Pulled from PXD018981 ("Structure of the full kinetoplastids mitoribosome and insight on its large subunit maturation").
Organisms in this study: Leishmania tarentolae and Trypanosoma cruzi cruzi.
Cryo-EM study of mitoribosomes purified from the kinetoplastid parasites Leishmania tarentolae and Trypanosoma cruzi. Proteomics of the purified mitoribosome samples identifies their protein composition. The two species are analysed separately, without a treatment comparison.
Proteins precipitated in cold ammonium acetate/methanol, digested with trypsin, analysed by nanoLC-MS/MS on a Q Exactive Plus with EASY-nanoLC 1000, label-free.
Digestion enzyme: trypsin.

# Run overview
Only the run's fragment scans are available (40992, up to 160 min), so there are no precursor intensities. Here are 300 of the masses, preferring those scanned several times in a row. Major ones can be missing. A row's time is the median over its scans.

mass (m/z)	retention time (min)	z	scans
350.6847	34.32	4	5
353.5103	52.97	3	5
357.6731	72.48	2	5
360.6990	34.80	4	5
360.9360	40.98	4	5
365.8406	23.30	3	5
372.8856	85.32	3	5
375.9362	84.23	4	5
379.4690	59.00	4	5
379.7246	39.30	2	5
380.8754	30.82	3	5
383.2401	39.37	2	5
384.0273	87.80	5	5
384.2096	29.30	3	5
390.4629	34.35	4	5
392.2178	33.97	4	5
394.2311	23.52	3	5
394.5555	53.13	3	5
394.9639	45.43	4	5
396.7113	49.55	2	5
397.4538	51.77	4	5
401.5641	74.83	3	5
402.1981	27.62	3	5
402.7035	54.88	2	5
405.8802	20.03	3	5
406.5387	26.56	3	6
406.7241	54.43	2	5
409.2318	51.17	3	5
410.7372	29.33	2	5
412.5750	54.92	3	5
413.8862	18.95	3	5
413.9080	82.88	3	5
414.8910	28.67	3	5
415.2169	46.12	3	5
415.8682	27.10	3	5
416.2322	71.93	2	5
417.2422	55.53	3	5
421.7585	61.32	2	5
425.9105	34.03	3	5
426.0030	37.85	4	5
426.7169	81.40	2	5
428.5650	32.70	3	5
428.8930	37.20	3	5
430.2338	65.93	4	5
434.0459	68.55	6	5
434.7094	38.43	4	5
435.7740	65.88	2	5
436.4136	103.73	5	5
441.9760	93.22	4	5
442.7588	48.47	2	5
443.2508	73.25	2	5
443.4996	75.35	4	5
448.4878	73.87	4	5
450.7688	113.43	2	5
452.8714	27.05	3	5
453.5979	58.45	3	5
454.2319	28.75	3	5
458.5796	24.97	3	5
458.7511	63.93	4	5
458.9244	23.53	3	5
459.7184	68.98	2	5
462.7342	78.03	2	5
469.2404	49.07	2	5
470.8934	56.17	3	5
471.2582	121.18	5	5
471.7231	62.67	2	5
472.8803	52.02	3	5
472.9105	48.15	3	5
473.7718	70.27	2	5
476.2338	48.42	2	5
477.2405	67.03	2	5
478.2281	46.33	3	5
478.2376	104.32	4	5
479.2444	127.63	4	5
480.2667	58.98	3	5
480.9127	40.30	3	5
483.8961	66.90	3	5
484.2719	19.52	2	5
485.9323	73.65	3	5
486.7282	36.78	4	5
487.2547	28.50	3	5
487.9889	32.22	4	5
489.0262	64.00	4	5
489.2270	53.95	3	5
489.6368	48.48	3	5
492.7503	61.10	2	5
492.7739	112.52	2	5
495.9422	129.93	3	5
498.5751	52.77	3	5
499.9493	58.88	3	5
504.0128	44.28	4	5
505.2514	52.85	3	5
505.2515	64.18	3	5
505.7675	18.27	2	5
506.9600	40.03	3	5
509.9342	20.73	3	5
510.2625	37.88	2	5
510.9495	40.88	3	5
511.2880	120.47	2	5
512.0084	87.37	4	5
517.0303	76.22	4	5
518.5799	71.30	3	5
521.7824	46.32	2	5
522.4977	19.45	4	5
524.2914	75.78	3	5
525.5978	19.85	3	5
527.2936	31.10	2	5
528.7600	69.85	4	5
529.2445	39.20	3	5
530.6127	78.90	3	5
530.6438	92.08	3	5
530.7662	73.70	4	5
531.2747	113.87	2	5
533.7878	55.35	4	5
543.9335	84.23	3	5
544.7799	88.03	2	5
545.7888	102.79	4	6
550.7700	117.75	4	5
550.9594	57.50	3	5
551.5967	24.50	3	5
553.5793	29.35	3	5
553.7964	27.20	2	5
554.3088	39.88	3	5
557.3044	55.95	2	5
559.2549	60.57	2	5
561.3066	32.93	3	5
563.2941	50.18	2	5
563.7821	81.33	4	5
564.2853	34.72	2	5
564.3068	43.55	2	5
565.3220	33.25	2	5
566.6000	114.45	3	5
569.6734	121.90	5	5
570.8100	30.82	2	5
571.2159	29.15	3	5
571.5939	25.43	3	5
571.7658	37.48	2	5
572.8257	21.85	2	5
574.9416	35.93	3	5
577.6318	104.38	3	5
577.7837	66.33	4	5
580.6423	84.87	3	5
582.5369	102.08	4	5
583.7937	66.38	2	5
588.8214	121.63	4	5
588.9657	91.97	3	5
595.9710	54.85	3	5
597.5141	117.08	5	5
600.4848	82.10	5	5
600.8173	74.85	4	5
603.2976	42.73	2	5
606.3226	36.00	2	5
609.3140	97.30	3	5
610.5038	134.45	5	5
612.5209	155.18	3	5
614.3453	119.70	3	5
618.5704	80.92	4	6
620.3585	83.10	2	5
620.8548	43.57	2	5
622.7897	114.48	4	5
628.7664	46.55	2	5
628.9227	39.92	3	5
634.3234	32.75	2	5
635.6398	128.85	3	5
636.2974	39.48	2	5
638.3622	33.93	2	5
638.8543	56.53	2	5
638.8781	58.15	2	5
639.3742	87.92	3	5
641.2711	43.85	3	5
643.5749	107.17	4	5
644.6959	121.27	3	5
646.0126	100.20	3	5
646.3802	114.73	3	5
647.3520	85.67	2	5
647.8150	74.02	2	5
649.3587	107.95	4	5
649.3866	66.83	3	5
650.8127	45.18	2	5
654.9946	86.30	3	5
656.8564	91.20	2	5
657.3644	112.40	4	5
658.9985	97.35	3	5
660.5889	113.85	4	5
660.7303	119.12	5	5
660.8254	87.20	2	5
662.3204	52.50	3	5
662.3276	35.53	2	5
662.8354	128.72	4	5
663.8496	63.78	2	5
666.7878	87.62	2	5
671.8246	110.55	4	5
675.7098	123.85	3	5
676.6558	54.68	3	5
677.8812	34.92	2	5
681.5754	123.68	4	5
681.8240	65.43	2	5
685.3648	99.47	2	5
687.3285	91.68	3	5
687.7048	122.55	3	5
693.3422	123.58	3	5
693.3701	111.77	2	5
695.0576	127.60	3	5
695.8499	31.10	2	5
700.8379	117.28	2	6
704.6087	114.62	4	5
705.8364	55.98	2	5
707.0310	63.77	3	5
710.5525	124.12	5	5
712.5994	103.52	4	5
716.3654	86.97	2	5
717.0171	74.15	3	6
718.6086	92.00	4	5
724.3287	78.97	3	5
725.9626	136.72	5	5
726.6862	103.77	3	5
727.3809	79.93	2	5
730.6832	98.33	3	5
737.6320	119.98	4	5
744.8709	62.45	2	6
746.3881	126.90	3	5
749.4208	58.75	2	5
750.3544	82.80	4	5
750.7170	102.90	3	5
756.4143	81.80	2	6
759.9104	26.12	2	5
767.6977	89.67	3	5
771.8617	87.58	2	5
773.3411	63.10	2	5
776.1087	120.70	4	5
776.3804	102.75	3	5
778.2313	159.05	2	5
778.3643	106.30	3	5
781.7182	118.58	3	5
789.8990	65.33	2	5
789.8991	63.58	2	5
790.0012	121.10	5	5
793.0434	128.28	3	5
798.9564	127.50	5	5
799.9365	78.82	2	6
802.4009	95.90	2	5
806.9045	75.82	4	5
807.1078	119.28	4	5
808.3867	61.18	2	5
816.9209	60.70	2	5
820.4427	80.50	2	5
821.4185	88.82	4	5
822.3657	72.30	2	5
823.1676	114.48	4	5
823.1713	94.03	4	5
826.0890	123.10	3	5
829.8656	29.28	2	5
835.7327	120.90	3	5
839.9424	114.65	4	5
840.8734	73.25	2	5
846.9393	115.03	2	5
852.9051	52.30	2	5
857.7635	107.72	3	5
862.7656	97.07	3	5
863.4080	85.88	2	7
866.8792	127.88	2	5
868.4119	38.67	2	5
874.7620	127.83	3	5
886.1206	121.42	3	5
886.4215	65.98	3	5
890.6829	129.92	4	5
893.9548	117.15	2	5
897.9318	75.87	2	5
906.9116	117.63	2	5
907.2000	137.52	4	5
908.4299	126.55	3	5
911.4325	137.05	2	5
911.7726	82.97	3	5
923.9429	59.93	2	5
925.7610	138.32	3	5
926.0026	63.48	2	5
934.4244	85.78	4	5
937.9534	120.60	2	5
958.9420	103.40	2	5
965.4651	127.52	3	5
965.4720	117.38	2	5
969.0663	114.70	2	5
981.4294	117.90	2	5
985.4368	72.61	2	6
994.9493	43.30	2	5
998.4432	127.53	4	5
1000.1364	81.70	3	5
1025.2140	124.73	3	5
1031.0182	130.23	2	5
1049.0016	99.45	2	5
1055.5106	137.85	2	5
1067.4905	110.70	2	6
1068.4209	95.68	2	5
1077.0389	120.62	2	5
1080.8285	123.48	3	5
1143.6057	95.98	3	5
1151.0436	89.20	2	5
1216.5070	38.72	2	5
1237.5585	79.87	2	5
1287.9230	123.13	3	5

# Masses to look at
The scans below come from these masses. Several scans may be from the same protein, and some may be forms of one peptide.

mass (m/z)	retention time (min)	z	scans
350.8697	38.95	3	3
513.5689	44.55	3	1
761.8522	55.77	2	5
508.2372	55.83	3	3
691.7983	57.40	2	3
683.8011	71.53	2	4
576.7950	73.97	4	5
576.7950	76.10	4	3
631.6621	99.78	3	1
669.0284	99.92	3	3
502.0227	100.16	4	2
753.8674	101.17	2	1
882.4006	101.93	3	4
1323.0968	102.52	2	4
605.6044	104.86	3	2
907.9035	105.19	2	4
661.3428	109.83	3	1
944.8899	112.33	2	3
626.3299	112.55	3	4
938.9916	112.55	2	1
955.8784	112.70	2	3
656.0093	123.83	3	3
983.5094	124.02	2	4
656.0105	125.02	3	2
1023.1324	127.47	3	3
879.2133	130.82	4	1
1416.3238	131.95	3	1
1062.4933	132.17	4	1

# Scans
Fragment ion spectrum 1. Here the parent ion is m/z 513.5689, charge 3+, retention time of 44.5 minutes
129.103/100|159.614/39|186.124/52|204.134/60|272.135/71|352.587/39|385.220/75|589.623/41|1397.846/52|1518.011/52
Ranking:
1. RDIPNEDNAM[Oxidation]YGK [0.90]
From: Uncharacterized protein (LtaPh_2701800, A0A640KK98)
Peaks accounted for: 129.103 y1-H2O | 186.124 y2-H2O | 204.134 y2 | 272.135 b2 | 385.220 b3

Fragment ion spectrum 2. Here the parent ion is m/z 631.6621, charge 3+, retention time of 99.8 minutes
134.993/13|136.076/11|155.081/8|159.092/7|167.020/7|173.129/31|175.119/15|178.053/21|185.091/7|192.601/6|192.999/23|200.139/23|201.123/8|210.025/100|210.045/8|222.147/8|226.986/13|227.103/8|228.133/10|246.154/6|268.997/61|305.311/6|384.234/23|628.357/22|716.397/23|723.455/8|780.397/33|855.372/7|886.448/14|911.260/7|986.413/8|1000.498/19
Ranking:
1. NLRPGYGQNLPEFIM[Oxidation]K [0.90]
From: Uncharacterized protein (LtaPh_2701800, A0A640KK98)
Peaks accounted for: 136.076 immonium Y | 200.139 a2 | 228.133 b2 | 384.234 b3 | 716.397 y6-CH4SO | 780.397 y6 | 886.448 b8 | 1000.498 b9

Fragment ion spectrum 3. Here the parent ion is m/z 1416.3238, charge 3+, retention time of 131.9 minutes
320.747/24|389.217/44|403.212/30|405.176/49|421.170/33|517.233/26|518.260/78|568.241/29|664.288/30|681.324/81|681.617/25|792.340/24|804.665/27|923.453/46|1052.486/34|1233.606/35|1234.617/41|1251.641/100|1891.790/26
Ranking:
1. IFQEYIEEKAPGAWQLEDERHMSPEFNTFTGYPMR [0.60]
From: Uncharacterized protein (LtaPh_2701800, A0A640KK98), if the peptide is right
Peaks accounted for: 389.217 b3 | 403.212 y3 | 405.176 internal FQE | 421.170 internal QEY | 518.260 b4 | 568.241 internal FQEY | 681.324 b5 | 923.453 b7 | 1052.486 b8 | 1233.606 b10-H2O | 1234.617 b10-H2O+i

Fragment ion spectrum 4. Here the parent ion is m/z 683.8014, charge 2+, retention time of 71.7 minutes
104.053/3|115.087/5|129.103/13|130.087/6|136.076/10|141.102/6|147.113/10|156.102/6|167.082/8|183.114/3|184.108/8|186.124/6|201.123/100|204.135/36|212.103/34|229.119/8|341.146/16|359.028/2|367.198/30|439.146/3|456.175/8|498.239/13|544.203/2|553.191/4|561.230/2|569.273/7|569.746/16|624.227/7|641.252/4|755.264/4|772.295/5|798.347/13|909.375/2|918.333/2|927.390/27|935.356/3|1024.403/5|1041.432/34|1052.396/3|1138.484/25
Ranking:
1. DIPNEDNAMYGK [0.99]
From: Uncharacterized protein (LtaPh_2701800, A0A640KK98)
Peaks accounted for: 104.053 immonium M | 129.103 y1-H2O | 130.087 y1-NH3 | 136.076 immonium Y | 147.113 y1 | 184.108 internal PN-CO | 186.124 y2-H2O | 201.123 a2 | 204.135 y2 | 212.103 internal PN | 229.119 b2 | 341.146 internal PNE | 367.198 y3 | 456.175 internal PNED | 498.239 y4 | 561.230 y10-NH3^2 | 569.273 y5 | 569.746 y10^2 | 641.252 internal PNEDNA | 798.347 y7 | 909.375 y8-H2O | 927.390 y8 | 1024.403 y9-NH3 | 1041.432 y9 | 1138.484 y10

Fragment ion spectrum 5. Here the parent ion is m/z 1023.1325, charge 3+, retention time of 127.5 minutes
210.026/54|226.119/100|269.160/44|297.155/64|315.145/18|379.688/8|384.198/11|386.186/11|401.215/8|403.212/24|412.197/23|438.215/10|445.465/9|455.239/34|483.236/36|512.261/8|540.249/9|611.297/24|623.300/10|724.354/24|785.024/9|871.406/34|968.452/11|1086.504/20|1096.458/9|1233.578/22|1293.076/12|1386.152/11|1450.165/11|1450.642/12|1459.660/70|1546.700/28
Ranking:
1. APGAWQLEDERHMSPEFNTFTGYPMR [0.99]
From: Uncharacterized protein (LtaPh_2701800, A0A640KK98)
Peaks accounted for: 226.119 b3 | 269.160 a4 | 297.155 b4 | 315.145 internal WQ | 386.186 y3-NH3 | 403.212 y3 | 412.197 internal PGAW | 455.239 a5 | 483.236 b5 | 611.297 b6 | 623.300 y5 | 724.354 y6 | 871.406 y7 | 968.452 b9 | 1086.504 y9 | 1233.578 y10 | 1293.076 y21^2 | 1450.165 y24^2 | 1459.660 y12 | 1546.700 y13

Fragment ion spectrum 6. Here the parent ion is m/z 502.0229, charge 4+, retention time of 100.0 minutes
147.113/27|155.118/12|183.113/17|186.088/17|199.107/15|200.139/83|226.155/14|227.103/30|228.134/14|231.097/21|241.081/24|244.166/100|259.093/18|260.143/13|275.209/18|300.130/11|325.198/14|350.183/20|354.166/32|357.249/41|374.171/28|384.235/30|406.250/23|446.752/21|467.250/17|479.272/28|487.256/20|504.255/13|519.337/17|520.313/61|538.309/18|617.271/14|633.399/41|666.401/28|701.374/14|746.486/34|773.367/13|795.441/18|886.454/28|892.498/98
Compared with scan 2, this peptide measures about 112.10 Da heavier. Shared peaks include that scan's b2, b3 and b8. Shifted by that mass: that scan's y6 to 892.498 (y7 here).
Ranking:
1. NLRPGYGQNLPEFIMKK [0.99]
From: Uncharacterized protein (LtaPh_2701800, A0A640KK98)
Peaks accounted for: 147.113 y1 | 200.139 a2 | 228.134 b2 | 275.209 y2 | 300.130 internal GQN | 374.171 internal PEF | 384.235 b3 | 406.250 y3 | 446.752 y7^2 | 487.256 internal LPEF | 519.337 y4 | 538.309 b5 | 617.271 internal PGYGQN | 666.401 y5 | 701.374 b6 | 795.441 y6 | 886.454 b8 | 892.498 y7

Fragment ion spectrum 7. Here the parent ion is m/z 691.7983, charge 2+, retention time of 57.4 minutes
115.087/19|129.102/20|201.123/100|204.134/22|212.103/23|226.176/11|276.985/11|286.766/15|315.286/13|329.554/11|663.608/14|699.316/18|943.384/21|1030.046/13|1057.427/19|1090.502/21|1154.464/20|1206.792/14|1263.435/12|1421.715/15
Compared with scan 4, this peptide measures about 15.99 Da heavier. The peaks in common include scan 4's y2. Shifted by that mass: scan 4's y8 to 943.384, y9 to 1057.427, y10 to 1154.464.
Ranking:
1. DIPNEDNAM[Oxidation]YGK [0.90]
From: Uncharacterized protein (LtaPh_2701800, A0A640KK98)
Peaks accounted for: 129.102 y1-H2O | 201.123 a2 | 204.134 y2 | 212.103 internal PN | 699.316 y6 | 943.384 y8 | 1057.427 y9 | 1154.464 y10

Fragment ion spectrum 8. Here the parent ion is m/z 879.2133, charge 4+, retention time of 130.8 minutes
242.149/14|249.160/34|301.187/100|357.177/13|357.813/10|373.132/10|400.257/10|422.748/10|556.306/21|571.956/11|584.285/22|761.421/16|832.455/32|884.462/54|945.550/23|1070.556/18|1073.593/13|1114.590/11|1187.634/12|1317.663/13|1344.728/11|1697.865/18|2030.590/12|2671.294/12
Ranking: no peptide assigned

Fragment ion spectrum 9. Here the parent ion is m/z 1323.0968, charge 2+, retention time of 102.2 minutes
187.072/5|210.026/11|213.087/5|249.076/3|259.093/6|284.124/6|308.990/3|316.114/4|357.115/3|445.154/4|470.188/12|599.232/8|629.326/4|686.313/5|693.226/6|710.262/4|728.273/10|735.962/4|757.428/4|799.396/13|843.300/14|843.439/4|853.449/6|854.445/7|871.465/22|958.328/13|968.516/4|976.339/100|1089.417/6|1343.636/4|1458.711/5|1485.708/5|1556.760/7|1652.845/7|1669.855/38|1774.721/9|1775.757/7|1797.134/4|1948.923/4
Ranking:
1. VLNSSGAKNPPSGFEAIPDAGEEEDD [0.90]
From: Uncharacterized protein (LtaPh_2701800, A0A640KK98)
Peaks accounted for: 187.072 internal DA | 213.087 internal PD | 249.076 y2 | 259.093 internal EE | 284.124 internal PDA | 316.114 internal GEE | 445.154 internal GEEE | 470.188 internal PDAGE | 599.232 internal PDAGEE | 629.326 b7 | 693.226 y6 | 757.428 b8 | 853.449 b9-H2O | 854.445 b9-NH3 | 871.465 b9 | 958.328 y9-H2O | 968.516 b10 | 976.339 y9 | 1089.417 y10 | 1485.708 b15 | 1556.760 b16 | 1652.845 b17-NH3 | 1669.855 b17 | 1774.721 y17

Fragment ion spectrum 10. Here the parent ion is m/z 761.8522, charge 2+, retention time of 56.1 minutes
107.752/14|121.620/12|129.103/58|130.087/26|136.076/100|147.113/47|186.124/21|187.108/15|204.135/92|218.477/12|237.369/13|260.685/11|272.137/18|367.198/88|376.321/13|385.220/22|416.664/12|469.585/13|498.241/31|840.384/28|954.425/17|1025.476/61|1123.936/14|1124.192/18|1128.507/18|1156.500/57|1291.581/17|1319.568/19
Against scan 1, the neutral mass is about 16.00 Da lighter. The peaks in common include that scan's b2, b3 and y2.
Ranking:
1. RDIPNEDNAMYGK [0.99]
From: Uncharacterized protein (LtaPh_2701800, A0A640KK98)
Peaks accounted for: 129.103 y1-H2O | 130.087 y1-NH3 | 136.076 immonium Y | 147.113 y1 | 186.124 y2-H2O | 187.108 y2-NH3 | 204.135 y2 | 272.137 b2 | 367.198 y3 | 385.220 b3 | 498.241 y4 | 840.384 b7 | 954.425 b8 | 1025.476 b9 | 1128.507 a10 | 1156.500 b10 | 1291.581 a11 | 1319.568 b11

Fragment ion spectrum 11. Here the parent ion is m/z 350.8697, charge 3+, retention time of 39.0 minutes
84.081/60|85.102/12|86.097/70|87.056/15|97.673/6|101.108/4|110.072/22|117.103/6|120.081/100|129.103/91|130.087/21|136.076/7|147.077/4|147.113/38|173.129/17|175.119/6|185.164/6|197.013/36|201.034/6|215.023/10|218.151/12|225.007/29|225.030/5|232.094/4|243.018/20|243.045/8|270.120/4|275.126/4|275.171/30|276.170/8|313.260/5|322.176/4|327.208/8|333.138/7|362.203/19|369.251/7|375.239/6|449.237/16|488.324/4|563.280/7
Ranking:
1. FKVLNSSGAK [0.99]
From: Uncharacterized protein (LtaPh_2701800, A0A640KK98)
Peaks accounted for: 84.081 immonium K-NH3 | 86.097 immonium L/I | 87.056 immonium N | 101.108 immonium K | 120.081 immonium F | 129.103 y1-H2O | 130.087 y1-NH3 | 147.113 y1 | 218.151 y2 | 232.094 internal SSG | 275.171 y3 | 276.170 b2 | 362.203 y4 | 375.239 b3 | 449.237 y5 | 488.324 b4 | 563.280 y6

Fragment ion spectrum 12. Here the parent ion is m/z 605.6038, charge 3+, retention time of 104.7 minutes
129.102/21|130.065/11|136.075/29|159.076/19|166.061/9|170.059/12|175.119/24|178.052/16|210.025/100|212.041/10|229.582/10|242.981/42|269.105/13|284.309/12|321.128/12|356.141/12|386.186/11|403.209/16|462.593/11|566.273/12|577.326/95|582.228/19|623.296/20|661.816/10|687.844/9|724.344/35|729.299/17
Against scan 5, the neutral mass is about 1252.59 Da lighter. Shared peaks include that scan's y3, y5 and y6.
Ranking:
1. HMSPEFNTFTGYPMR [0.99]
From: Uncharacterized protein (LtaPh_2701800, A0A640KK98)
Peaks accounted for: 136.075 immonium Y | 175.119 y1 | 269.105 b2 | 356.141 b3 | 386.186 y3-NH3 | 403.209 y3 | 566.273 y4 | 582.228 b5 | 623.296 y5 | 724.344 y6 | 729.299 b6

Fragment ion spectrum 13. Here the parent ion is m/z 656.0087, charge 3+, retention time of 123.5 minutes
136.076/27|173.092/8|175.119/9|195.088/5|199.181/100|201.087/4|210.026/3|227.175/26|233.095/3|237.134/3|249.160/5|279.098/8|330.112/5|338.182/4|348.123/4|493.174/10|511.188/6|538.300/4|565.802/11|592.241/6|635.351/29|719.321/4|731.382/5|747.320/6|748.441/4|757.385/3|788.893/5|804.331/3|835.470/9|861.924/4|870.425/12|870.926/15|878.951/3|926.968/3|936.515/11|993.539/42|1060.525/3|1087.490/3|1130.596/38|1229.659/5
Ranking:
1. LLYDMTVHGTSLPSIYR [0.99]
From: Uncharacterized protein (LtaPh_2701800, A0A640KK98)
Peaks accounted for: 136.076 immonium Y | 175.119 y1 | 195.088 internal HG | 199.181 a2 | 227.175 b2 | 233.095 internal MT | 237.134 internal VH | 279.098 internal YD | 330.112 internal DMT-H2O | 338.182 y2 | 348.123 internal DMT | 511.188 internal YDMT | 538.300 y4 | 565.802 y10^2 | 635.351 y5 | 731.382 y13^2 | 748.441 y6 | 788.893 y14^2 | 835.470 y7 | 870.425 y15^2 | 870.926 y15^2+i | 926.968 y16^2 | 936.515 y8 | 993.539 y9 | 1130.596 y10 | 1229.659 y11

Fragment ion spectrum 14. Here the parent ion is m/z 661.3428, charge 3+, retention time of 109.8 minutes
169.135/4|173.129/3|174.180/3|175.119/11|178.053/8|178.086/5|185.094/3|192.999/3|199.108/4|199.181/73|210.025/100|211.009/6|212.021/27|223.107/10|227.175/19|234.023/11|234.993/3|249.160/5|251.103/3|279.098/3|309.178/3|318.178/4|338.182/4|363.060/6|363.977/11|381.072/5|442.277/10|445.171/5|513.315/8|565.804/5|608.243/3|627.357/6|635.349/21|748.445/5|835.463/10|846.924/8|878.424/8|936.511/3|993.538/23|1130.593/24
Against scan 13, the neutral mass is about 16.00 Da heavier. The peaks in common include that scan's y2, y5, y6, y7, y8, y9, y10 and y10^2. Shifted by that mass, divided by the ion's charge: scan 13's y15^2 to 878.424.
Ranking:
1. LLYDM[Oxidation]TVHGTSLPSIYR [0.99]
From: Uncharacterized protein (LtaPh_2701800, A0A640KK98)
Peaks accounted for: 175.119 y1 | 185.094 internal PS | 199.181 a2 | 227.175 b2 | 251.103 internal YD-CO | 279.098 internal YD | 309.178 y5-H2O^2 | 318.178 y5^2 | 338.182 y2 | 565.804 y10^2 | 635.349 y5 | 748.445 y6 | 835.463 y7 | 878.424 y15^2 | 936.511 y8 | 993.538 y9 | 1130.593 y10

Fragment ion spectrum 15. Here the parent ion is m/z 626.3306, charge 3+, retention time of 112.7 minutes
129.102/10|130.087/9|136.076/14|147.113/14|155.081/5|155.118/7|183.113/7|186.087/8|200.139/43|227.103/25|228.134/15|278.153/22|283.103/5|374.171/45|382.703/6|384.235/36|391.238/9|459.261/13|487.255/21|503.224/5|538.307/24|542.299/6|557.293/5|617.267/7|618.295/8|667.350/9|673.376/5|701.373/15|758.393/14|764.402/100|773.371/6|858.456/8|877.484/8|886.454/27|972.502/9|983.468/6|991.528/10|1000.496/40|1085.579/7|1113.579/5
Against scan 2, the neutral mass is about 15.99 Da lighter. The peaks in common include that scan's b2, b3, b8 and b9. Shifted by that mass: that scan's y6 to 764.402.
Ranking:
1. NLRPGYGQNLPEFIMK [0.99]
From: Uncharacterized protein (LtaPh_2701800, A0A640KK98)
Peaks accounted for: 129.102 y1-H2O | 130.087 y1-NH3 | 136.076 immonium Y | 147.113 y1 | 155.081 internal PG | 186.087 internal GQ | 200.139 a2 | 227.103 internal PE | 228.134 b2 | 278.153 y2 | 374.171 internal PEF | 382.703 y6^2 | 384.235 b3 | 391.238 y3 | 487.255 internal LPEF | 503.224 internal PGYGQ | 538.307 b5 | 557.293 b10^2 | 617.267 internal PGYGQN | 618.295 internal PEFIM | 667.350 y5 | 673.376 a6 | 701.373 b6 | 758.393 b7 | 764.402 y6 | 858.456 a8 | 877.484 y7 | 886.454 b8 | 972.502 a9 | 983.468 b9-NH3 | 991.528 y8 | 1000.496 b9 | 1085.579 a10 | 1113.579 b10

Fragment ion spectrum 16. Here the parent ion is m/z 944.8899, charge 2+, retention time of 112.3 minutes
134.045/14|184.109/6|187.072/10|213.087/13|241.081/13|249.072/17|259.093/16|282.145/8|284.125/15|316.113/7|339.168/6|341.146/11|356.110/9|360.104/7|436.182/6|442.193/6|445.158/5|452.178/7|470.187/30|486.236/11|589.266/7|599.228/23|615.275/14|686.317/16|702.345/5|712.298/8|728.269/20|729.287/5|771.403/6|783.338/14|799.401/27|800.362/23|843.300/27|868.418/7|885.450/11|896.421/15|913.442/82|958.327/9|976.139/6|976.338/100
Against scan 9, this peptide measures about 756.41 Da lighter. The peaks in common include scan 9's y2 and y9. Shifted by that mass: that scan's b16 to 800.362 (b8 here), b17 to 913.442 (b9 here).
Ranking:
1. NPPSGFEAIPDAGEEEDD [0.60]
From: Uncharacterized protein (LtaPh_2701800, A0A640KK98), if the peptide is right
Peaks accounted for: 134.045 y1 | 184.109 a2 | 187.072 internal DA | 213.087 internal PD | 241.081 internal EE-H2O | 249.072 y2 | 259.093 internal EE | 282.145 internal PPS | 284.125 internal PDA | 316.113 internal GEE | 339.168 internal PPSG | 341.146 internal PDAG | 360.104 y3-H2O | 436.182 b5-NH3 | 445.158 internal GEEE | 470.187 internal PDAGE | 486.236 internal PPSGF | 589.266 internal PSGFEA | 599.228 internal PDAGEE | 615.275 internal PPSGFE | 712.298 b7-NH3 | 783.338 b8-NH3 | 800.362 b8 | 885.450 a9 | 896.421 b9-NH3 | 913.442 b9 | 958.327 y9-H2O | 976.338 y9

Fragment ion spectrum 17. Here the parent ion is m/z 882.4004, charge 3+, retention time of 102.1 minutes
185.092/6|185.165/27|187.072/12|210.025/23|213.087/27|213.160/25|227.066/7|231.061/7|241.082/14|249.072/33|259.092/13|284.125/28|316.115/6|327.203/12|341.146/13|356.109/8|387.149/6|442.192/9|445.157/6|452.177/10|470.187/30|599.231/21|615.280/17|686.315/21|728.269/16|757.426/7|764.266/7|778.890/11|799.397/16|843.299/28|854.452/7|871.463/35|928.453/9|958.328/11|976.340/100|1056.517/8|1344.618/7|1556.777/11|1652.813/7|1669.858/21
Same neutral mass as scan 9, at another charge and at about the same time. The peaks in common include scan 9's b8, b9, b16, b17, y2 and y9.
Ranking:
1. VLNSSGAKNPPSGFEAIPDAGEEEDD [0.90]
From: Uncharacterized protein (LtaPh_2701800, A0A640KK98)
Peaks accounted for: 185.092 internal PS | 185.165 a2 | 187.072 internal DA | 213.087 internal PD | 213.160 b2 | 231.061 y2-H2O | 241.082 internal EE-H2O | 249.072 y2 | 259.092 internal EE | 284.125 internal PDA | 316.115 internal GEE | 327.203 b3 | 341.146 internal PDAG | 387.149 internal AGEE | 445.157 internal GEEE | 470.187 internal PDAGE | 599.231 internal PDAGEE | 615.280 internal PPSGFE | 757.426 b8 | 764.266 y7 | 778.890 b16^2 | 871.463 b9 | 958.328 y9-H2O | 976.340 y9 | 1556.777 b16 | 1669.858 b17

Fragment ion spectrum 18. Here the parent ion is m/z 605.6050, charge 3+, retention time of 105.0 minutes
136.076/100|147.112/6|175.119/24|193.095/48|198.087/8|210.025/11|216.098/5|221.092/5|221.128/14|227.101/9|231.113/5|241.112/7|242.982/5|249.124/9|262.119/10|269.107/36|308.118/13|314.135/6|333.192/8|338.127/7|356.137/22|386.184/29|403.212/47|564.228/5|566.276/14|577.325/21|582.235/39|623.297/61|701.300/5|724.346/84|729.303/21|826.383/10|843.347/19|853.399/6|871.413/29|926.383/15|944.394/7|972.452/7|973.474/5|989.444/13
Same precursor as scan 12 and at about the same time. Shared peaks include that scan's b3, b5, b6, y1, y3, y4, y5 and y6.
Ranking:
1. HMSPEFNTFTGYPMR [0.99]
From: Uncharacterized protein (LtaPh_2701800, A0A640KK98)
Peaks accounted for: 136.076 immonium Y | 175.119 y1 | 193.095 internal GY-CO | 198.087 internal NT-H2O | 216.098 internal NT | 221.092 internal GY | 221.128 internal TF-CO | 227.101 b4^2 | 231.113 internal TF-H2O | 241.112 a2 | 249.124 internal TF | 262.119 internal FN | 269.107 b2 | 314.135 internal SPE | 338.127 b3-H2O | 356.137 b3 | 386.184 y3-NH3 | 403.212 y3 | 564.228 b5-H2O | 566.276 y4 | 582.235 b5 | 623.297 y5 | 724.346 y6 | 729.303 b6 | 843.347 b7 | 853.399 y7-H2O | 871.413 y7 | 926.383 b8-H2O | 944.394 b8

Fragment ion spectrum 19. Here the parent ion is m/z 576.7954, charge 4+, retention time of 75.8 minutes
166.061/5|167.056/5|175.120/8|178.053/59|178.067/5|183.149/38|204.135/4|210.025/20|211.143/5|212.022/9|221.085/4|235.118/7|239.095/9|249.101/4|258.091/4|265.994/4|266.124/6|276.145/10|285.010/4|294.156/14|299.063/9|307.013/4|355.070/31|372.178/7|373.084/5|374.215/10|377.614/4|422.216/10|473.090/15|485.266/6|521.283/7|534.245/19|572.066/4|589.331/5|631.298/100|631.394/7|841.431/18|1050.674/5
Ranking:
1. GVHQVGYTHPHHLPIPC[Carbamidomethyl]AQR [0.90]
From: Uncharacterized protein (LtaPh_2701800, A0A640KK98)
Peaks accounted for: 175.120 y1 | 183.149 internal LP-CO | 211.143 internal LP | 235.118 internal HP | 258.091 internal PC[Carbamidomethyl] | 266.124 internal HQ | 276.145 b3-H2O | 294.156 b3 | 372.178 internal HPH | 374.215 y3 | 422.216 b4 | 521.283 b5 | 534.245 y4 | 631.298 y5 | 841.431 y7

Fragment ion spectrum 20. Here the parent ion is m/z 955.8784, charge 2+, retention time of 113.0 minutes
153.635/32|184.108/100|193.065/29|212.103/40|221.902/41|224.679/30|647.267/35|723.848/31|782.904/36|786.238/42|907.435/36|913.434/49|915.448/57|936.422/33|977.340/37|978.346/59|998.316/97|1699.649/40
Ranking:
1. NPPSGFEAIPDAGEEEDD + a sodium ion in place of a proton (+21.982 Da) (site open) [0.40]
From: Uncharacterized protein (LtaPh_2701800, A0A640KK98), if the peptide is right
Peaks accounted for: 184.108 a2 | 212.103 b2 | 786.238 y7 | 913.434 b9 | 998.316 y9 | 1699.649 y16

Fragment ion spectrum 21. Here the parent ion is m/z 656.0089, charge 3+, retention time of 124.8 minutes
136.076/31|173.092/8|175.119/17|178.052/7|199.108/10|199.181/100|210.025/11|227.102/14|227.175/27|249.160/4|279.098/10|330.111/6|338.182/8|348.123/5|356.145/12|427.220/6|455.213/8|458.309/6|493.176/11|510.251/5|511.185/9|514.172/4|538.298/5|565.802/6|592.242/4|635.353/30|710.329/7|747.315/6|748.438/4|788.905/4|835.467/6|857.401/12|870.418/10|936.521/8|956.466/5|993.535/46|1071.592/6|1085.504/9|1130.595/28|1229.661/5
Same precursor as scan 13. Shared peaks include scan 13's y6, y7, y8, y9, y10, y10^2, y11 and y15^2.
Ranking:
1. LLYDMTVHGTSLPSIYR [0.99]
From: Uncharacterized protein (LtaPh_2701800, A0A640KK98)
Peaks accounted for: 136.076 immonium Y | 175.119 y1 | 199.181 a2 | 227.175 b2 | 279.098 internal YD | 330.111 internal DMT-H2O | 338.182 y2 | 348.123 internal DMT | 511.185 internal YDMT | 538.298 y4 | 565.802 y10^2 | 635.353 y5 | 748.438 y6 | 835.467 y7 | 870.418 y15^2 | 936.521 y8 | 993.535 y9 | 1130.595 y10 | 1229.661 y11

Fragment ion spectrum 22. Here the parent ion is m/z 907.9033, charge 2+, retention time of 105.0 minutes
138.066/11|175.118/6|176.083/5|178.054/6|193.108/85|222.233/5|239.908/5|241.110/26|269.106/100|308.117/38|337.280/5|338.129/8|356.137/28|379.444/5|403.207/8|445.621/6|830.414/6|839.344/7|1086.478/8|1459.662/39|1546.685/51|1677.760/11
Same neutral mass as scan 18, at another charge and at about the same time. Shared peaks include that scan's b2, b3, y1 and y3.
Ranking:
1. HMSPEFNTFTGYPMR [0.90]
From: Uncharacterized protein (LtaPh_2701800, A0A640KK98)
Peaks accounted for: 175.118 y1 | 241.110 a2 | 269.106 b2 | 338.129 b3-H2O | 356.137 b3 | 403.207 y3 | 1459.662 y12 | 1546.685 y13

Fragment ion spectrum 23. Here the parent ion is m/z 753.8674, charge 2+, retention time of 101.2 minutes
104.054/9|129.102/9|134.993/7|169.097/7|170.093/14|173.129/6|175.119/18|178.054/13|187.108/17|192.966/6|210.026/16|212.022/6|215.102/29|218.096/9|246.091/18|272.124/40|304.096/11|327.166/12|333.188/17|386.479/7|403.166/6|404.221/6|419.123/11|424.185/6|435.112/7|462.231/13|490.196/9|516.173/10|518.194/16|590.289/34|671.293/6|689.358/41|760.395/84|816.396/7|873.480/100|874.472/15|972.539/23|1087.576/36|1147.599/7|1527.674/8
Ranking: not identified

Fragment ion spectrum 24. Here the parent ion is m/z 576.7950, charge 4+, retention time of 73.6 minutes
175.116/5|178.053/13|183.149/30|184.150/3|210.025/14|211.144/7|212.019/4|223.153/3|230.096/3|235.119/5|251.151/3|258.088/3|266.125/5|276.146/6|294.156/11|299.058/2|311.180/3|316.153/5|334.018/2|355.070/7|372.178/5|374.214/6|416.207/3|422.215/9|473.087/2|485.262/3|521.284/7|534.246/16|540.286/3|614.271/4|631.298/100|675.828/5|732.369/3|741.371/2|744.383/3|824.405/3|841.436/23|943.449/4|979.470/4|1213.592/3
Same precursor as scan 19, but 2 min earlier. Shared peaks include scan 19's b3, b4, b5, y1, y3, y4, y5 and y7.
Ranking:
1. GVHQVGYTHPHHLPIPC[Carbamidomethyl]AQR [0.99]
From: Uncharacterized protein (LtaPh_2701800, A0A640KK98)
Peaks accounted for: 175.116 y1 | 183.149 internal LP-CO | 184.150 internal LP-CO+i | 211.144 internal LP | 235.119 internal HP | 251.151 internal HL | 266.125 internal HQ | 276.146 b3-H2O | 294.156 b3 | 316.153 y5^2 | 372.178 internal HPH | 374.214 y3 | 422.215 b4 | 485.262 internal PHHL | 521.284 b5 | 534.246 y4 | 614.271 y5-NH3 | 631.298 y5 | 675.828 b12^2 | 732.369 b13^2 | 741.371 b7 | 744.383 y6 | 824.405 b8-H2O | 841.436 y7 | 979.470 b9 | 1213.592 b11

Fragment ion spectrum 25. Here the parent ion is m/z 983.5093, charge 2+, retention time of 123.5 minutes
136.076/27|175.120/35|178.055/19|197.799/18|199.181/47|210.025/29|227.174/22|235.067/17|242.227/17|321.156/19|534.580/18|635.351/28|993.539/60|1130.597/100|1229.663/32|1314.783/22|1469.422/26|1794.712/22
The same neutral mass as scan 13, at another charge and at about the same time. The peaks in common include that scan's b2, y1, y5, y9, y10 and y11.
Ranking:
1. LLYDMTVHGTSLPSIYR [0.90]
From: Uncharacterized protein (LtaPh_2701800, A0A640KK98)
Peaks accounted for: 136.076 immonium Y | 175.120 y1 | 199.181 a2 | 227.174 b2 | 321.156 y2-NH3 | 635.351 y5 | 993.539 y9 | 1130.597 y10 | 1229.663 y11

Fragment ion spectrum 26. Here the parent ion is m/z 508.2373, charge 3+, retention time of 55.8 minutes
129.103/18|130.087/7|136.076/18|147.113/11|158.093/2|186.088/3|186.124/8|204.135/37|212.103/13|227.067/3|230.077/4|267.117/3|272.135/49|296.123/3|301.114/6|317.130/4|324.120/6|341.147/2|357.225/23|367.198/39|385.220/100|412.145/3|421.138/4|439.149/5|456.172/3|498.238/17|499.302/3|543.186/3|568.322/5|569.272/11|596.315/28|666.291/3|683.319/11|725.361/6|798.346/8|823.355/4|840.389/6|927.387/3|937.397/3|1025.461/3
The same neutral mass as scan 10, at another charge and at about the same time. Shared peaks include that scan's b2, b3, b7, b9, y1, y2, y3 and y4.
Ranking:
1. RDIPNEDNAMYGK [0.99]
From: Uncharacterized protein (LtaPh_2701800, A0A640KK98)
Peaks accounted for: 129.103 y1-H2O | 130.087 y1-NH3 | 136.076 immonium Y | 147.113 y1 | 158.093 internal NA-CO | 186.088 internal NA | 186.124 y2-H2O | 204.135 y2 | 212.103 internal PN | 230.077 internal DN | 272.135 b2 | 301.114 internal DNA | 317.130 internal NAM | 341.147 internal PNE | 357.225 a3 | 367.198 y3 | 385.220 b3 | 456.172 internal PNED | 498.238 y4 | 568.322 a5 | 569.272 y5 | 596.315 b5 | 666.291 y6-NH3 | 683.319 y6 | 725.361 b6 | 798.346 y7 | 823.355 b7-NH3 | 840.389 b7 | 927.387 y8 | 937.397 b8-NH3 | 1025.461 b9

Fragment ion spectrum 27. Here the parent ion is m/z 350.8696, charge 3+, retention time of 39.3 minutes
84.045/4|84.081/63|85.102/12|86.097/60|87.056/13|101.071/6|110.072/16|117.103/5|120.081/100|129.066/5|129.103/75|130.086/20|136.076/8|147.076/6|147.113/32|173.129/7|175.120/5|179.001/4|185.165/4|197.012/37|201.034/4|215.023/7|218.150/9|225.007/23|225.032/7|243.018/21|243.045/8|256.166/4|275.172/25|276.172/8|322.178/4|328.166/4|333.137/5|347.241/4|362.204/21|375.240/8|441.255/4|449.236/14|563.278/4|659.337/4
The same precursor as scan 11 and at about the same time. The peaks in common include that scan's b2, b3, y1, y2, y3, y4, y5 and y6.
Ranking:
1. FKVLNSSGAK [0.99]
From: Uncharacterized protein (LtaPh_2701800, A0A640KK98)
Peaks accounted for: 84.081 immonium K-NH3 | 86.097 immonium L/I | 87.056 immonium N | 101.071 internal GA-CO | 120.081 immonium F | 129.066 internal GA | 129.103 y1-H2O | 130.086 y1-NH3 | 147.113 y1 | 218.150 y2 | 275.172 y3 | 276.172 b2 | 347.241 a3 | 362.204 y4 | 375.240 b3 | 449.236 y5 | 563.278 y6 | 659.337 y7-NH3

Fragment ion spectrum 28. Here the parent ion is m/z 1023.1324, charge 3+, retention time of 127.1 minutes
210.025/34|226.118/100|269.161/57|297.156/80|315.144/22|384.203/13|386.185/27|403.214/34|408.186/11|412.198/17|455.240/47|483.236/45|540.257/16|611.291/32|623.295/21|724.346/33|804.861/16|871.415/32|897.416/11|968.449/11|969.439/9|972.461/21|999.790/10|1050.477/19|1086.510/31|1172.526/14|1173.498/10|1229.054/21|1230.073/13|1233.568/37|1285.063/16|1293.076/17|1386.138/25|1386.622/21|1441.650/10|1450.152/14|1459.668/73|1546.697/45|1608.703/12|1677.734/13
The same precursor as scan 5 and at about the same time. Shared peaks include scan 5's y6, y7, y9, y10, y12, y13, y21^2 and y24^2.
Ranking:
1. APGAWQLEDERHMSPEFNTFTGYPMR [0.99]
From: Uncharacterized protein (LtaPh_2701800, A0A640KK98)
Peaks accounted for: 226.118 b3 | 269.161 a4 | 297.156 b4 | 315.144 internal WQ | 386.185 y3-NH3 | 403.214 y3 | 412.198 internal PGAW | 455.240 a5 | 483.236 b5 | 540.257 internal PGAWQ | 611.291 b6 | 623.295 y5 | 724.346 y6 | 804.861 b14^2 | 871.415 y7 | 968.449 b9 | 972.461 y8 | 1050.477 y17^2 | 1086.510 y9 | 1172.526 b20^2 | 1229.054 y20^2 | 1233.568 y10 | 1293.076 y21^2 | 1386.138 y22^2 | 1441.650 y12-H2O | 1450.152 y24^2 | 1459.668 y12 | 1546.697 y13 | 1677.734 y14

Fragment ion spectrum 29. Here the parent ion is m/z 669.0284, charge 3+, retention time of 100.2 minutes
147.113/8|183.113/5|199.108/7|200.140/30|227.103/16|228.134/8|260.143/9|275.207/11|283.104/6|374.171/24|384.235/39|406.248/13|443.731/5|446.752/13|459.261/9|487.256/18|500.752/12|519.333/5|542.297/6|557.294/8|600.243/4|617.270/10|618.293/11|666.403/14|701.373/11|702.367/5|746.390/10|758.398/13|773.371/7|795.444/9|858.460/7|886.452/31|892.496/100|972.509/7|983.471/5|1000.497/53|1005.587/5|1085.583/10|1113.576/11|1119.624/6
The same neutral mass as scan 6, in a different charge state and at about the same time. Shared peaks include that scan's y1, y2, y3, y4, y5, y6, y7 and y7^2.
Ranking:
1. NLRPGYGQNLPEFIMKK [0.99]
From: Uncharacterized protein (LtaPh_2701800, A0A640KK98)
Peaks accounted for: 147.113 y1 | 199.108 internal PE-CO | 200.140 a2 | 227.103 internal PE | 228.134 b2 | 260.143 internal MK | 275.207 y2 | 374.171 internal PEF | 384.235 b3 | 406.248 y3 | 443.731 b8^2 | 446.752 y7^2 | 487.256 internal LPEF | 500.752 b9^2 | 519.333 y4 | 557.294 b10^2 | 617.270 internal PGYGQN | 618.293 internal PEFIM | 666.403 y5 | 701.373 b6 | 746.390 internal PEFIMK | 758.398 b7 | 795.444 y6 | 858.460 a8 | 886.452 b8 | 892.496 y7 | 983.471 b9-NH3 | 1000.497 b9 | 1005.587 y8 | 1085.583 a10 | 1113.576 b10 | 1119.624 y9

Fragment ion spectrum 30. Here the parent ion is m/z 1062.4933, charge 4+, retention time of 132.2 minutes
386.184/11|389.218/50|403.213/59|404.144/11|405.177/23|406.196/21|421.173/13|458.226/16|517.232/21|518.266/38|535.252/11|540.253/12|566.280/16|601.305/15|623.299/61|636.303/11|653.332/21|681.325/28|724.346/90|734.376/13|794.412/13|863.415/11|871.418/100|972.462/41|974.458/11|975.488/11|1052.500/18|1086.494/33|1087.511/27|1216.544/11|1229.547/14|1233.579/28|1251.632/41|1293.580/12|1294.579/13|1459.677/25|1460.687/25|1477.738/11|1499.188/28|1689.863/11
Compared with scan 5, the neutral mass is about 1179.57 Da heavier. Recurring here: scan 5's y3, y5, y6, y7, y10 and y12.
Ranking:
1. IFQEYIEEKAPGAWQLEDERHMSPEFNTFTGYPMR [0.90]
From: Uncharacterized protein (LtaPh_2701800, A0A640KK98)
Peaks accounted for: 386.184 y3-NH3 | 389.218 b3 | 403.213 y3 | 405.177 internal FQE | 406.196 internal EYI | 421.173 internal QEY | 458.226 internal EEKA | 518.266 b4 | 535.252 y9-NH3^2 | 566.280 y4 | 623.299 y5 | 653.332 a5 | 681.325 b5 | 724.346 y6 | 794.412 b6 | 871.418 y7 | 972.462 y8 | 1052.500 b8 | 1216.544 y10-NH3 | 1233.579 y10 | 1251.632 b10 | 1459.677 y12 | 1460.687 y12+i | 1499.188 b25-NH3^2

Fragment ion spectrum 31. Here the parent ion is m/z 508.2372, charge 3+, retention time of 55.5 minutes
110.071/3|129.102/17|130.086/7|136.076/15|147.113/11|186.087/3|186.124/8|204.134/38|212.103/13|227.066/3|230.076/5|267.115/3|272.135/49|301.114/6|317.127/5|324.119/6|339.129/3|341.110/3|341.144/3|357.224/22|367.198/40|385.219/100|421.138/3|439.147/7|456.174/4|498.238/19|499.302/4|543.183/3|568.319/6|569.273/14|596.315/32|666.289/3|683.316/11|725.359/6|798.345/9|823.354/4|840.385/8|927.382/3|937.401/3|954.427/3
Same neutral mass as scan 10, at another charge. Shared peaks include that scan's b2, b3, b7, b8, y1, y2, y3 and y4.
Ranking:
1. RDIPNEDNAMYGK [0.99]
From: Uncharacterized protein (LtaPh_2701800, A0A640KK98)
Peaks accounted for: 129.102 y1-H2O | 130.086 y1-NH3 | 136.076 immonium Y | 147.113 y1 | 186.087 internal NA | 186.124 y2-H2O | 204.134 y2 | 212.103 internal PN | 230.076 internal DN | 272.135 b2 | 301.114 internal DNA | 317.127 internal NAM | 341.144 internal PNE | 357.224 a3 | 367.198 y3 | 385.219 b3 | 456.174 internal PNED | 498.238 y4 | 568.319 a5 | 569.273 y5 | 596.315 b5 | 666.289 y6-NH3 | 683.316 y6 | 725.359 b6 | 798.345 y7 | 823.354 b7-NH3 | 840.385 b7 | 927.382 y8 | 937.401 b8-NH3 | 954.427 b8

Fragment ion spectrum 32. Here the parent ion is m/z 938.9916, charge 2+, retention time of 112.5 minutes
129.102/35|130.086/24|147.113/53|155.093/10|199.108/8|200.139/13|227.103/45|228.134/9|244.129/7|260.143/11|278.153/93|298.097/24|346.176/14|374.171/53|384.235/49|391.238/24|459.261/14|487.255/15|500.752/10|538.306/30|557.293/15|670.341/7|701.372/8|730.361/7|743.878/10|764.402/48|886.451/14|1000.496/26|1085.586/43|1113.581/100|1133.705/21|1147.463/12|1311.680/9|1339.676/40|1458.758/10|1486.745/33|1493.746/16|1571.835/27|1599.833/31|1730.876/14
Same neutral mass as scan 15, in a different charge state and at about the same time. Recurring here: that scan's b8, b9, b10, b10^2, y1, y2, y3 and y6.
Ranking:
1. NLRPGYGQNLPEFIMK [0.99]
From: Uncharacterized protein (LtaPh_2701800, A0A640KK98)
Peaks accounted for: 129.102 y1-H2O | 130.086 y1-NH3 | 147.113 y1 | 199.108 internal PE-CO | 200.139 a2 | 227.103 internal PE | 228.134 b2 | 260.143 y2-H2O | 278.153 y2 | 374.171 internal PEF | 384.235 b3 | 391.238 y3 | 487.255 internal LPEF | 500.752 b9^2 | 538.306 b5 | 557.293 b10^2 | 670.341 b12^2 | 701.372 b6 | 743.878 b13^2 | 764.402 y6 | 886.451 b8 | 1000.496 b9 | 1085.586 a10 | 1113.581 b10 | 1311.680 a12 | 1339.676 b12 | 1458.758 a13 | 1486.745 b13 | 1493.746 y13 | 1571.835 a14 | 1599.833 b14 | 1730.876 b15

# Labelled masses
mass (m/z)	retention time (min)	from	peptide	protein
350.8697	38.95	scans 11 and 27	FKVLNSSGAK	Uncharacterized protein (A0A640KK98)
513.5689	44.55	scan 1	RDIPNEDNAM[Oxidation]YGK	Uncharacterized protein (A0A640KK98)
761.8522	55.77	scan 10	RDIPNEDNAMYGK	Uncharacterized protein (A0A640KK98)
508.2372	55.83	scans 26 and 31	RDIPNEDNAMYGK	Uncharacterized protein (A0A640KK98)
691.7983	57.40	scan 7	DIPNEDNAM[Oxidation]YGK	Uncharacterized protein (A0A640KK98)
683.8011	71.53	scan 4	DIPNEDNAMYGK	Uncharacterized protein (A0A640KK98)
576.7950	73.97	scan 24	GVHQVGYTHPHHLPIPC[Carbamidomethyl]AQR	Uncharacterized protein (A0A640KK98)
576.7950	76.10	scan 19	GVHQVGYTHPHHLPIPC[Carbamidomethyl]AQR	Uncharacterized protein (A0A640KK98)
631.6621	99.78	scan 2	NLRPGYGQNLPEFIM[Oxidation]K	Uncharacterized protein (A0A640KK98)
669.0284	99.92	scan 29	NLRPGYGQNLPEFIMKK	Uncharacterized protein (A0A640KK98)
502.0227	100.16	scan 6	NLRPGYGQNLPEFIMKK	Uncharacterized protein (A0A640KK98)
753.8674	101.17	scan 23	not assigned	-
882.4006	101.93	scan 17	VLNSSGAKNPPSGFEAIPDAGEEEDD	Uncharacterized protein (A0A640KK98)
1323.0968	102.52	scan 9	VLNSSGAKNPPSGFEAIPDAGEEEDD	Uncharacterized protein (A0A640KK98)
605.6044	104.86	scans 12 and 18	HMSPEFNTFTGYPMR	Uncharacterized protein (A0A640KK98)
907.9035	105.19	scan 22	HMSPEFNTFTGYPMR	Uncharacterized protein (A0A640KK98)
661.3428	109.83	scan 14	LLYDM[Oxidation]TVHGTSLPSIYR	Uncharacterized protein (A0A640KK98)
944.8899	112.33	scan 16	NPPSGFEAIPDAGEEEDD (uncertain)	Uncharacterized protein (A0A640KK98), if the peptide is right
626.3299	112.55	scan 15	NLRPGYGQNLPEFIMK	Uncharacterized protein (A0A640KK98)
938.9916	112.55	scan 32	NLRPGYGQNLPEFIMK	Uncharacterized protein (A0A640KK98)
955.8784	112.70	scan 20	NPPSGFEAIPDAGEEEDD, carrying a sodium ion in place of a proton (+21.982 Da) at an undetermined site (only a guess)	Uncharacterized protein (A0A640KK98), if the peptide is right
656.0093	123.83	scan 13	LLYDMTVHGTSLPSIYR	Uncharacterized protein (A0A640KK98)
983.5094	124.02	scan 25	LLYDMTVHGTSLPSIYR	Uncharacterized protein (A0A640KK98)
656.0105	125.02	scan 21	LLYDMTVHGTSLPSIYR	Uncharacterized protein (A0A640KK98)
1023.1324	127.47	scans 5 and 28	APGAWQLEDERHMSPEFNTFTGYPMR	Uncharacterized protein (A0A640KK98)
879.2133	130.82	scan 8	not assigned	-
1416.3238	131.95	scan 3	IFQEYIEEKAPGAWQLEDERHMSPEFNTFTGYPMR (uncertain)	Uncharacterized protein (A0A640KK98), if the peptide is right
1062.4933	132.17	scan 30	IFQEYIEEKAPGAWQLEDERHMSPEFNTFTGYPMR	Uncharacterized protein (A0A640KK98)

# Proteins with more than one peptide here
- Scans 1, 2, 4, 5, 6, 7, 9, 10, 11, 12, 13, 14, 15, 17, 18, 19, 21, 22, 24, 25, 26, 27, 28, 29, 30, 31 and 32: 11 peptides of Uncharacterized protein (LtaPh_2701800, A0A640KK98). These scans cover residues 9-28, 38-89, 103-132 and 152-179 of its 179 residues. Scans 3, 16 and 20 may belong here too.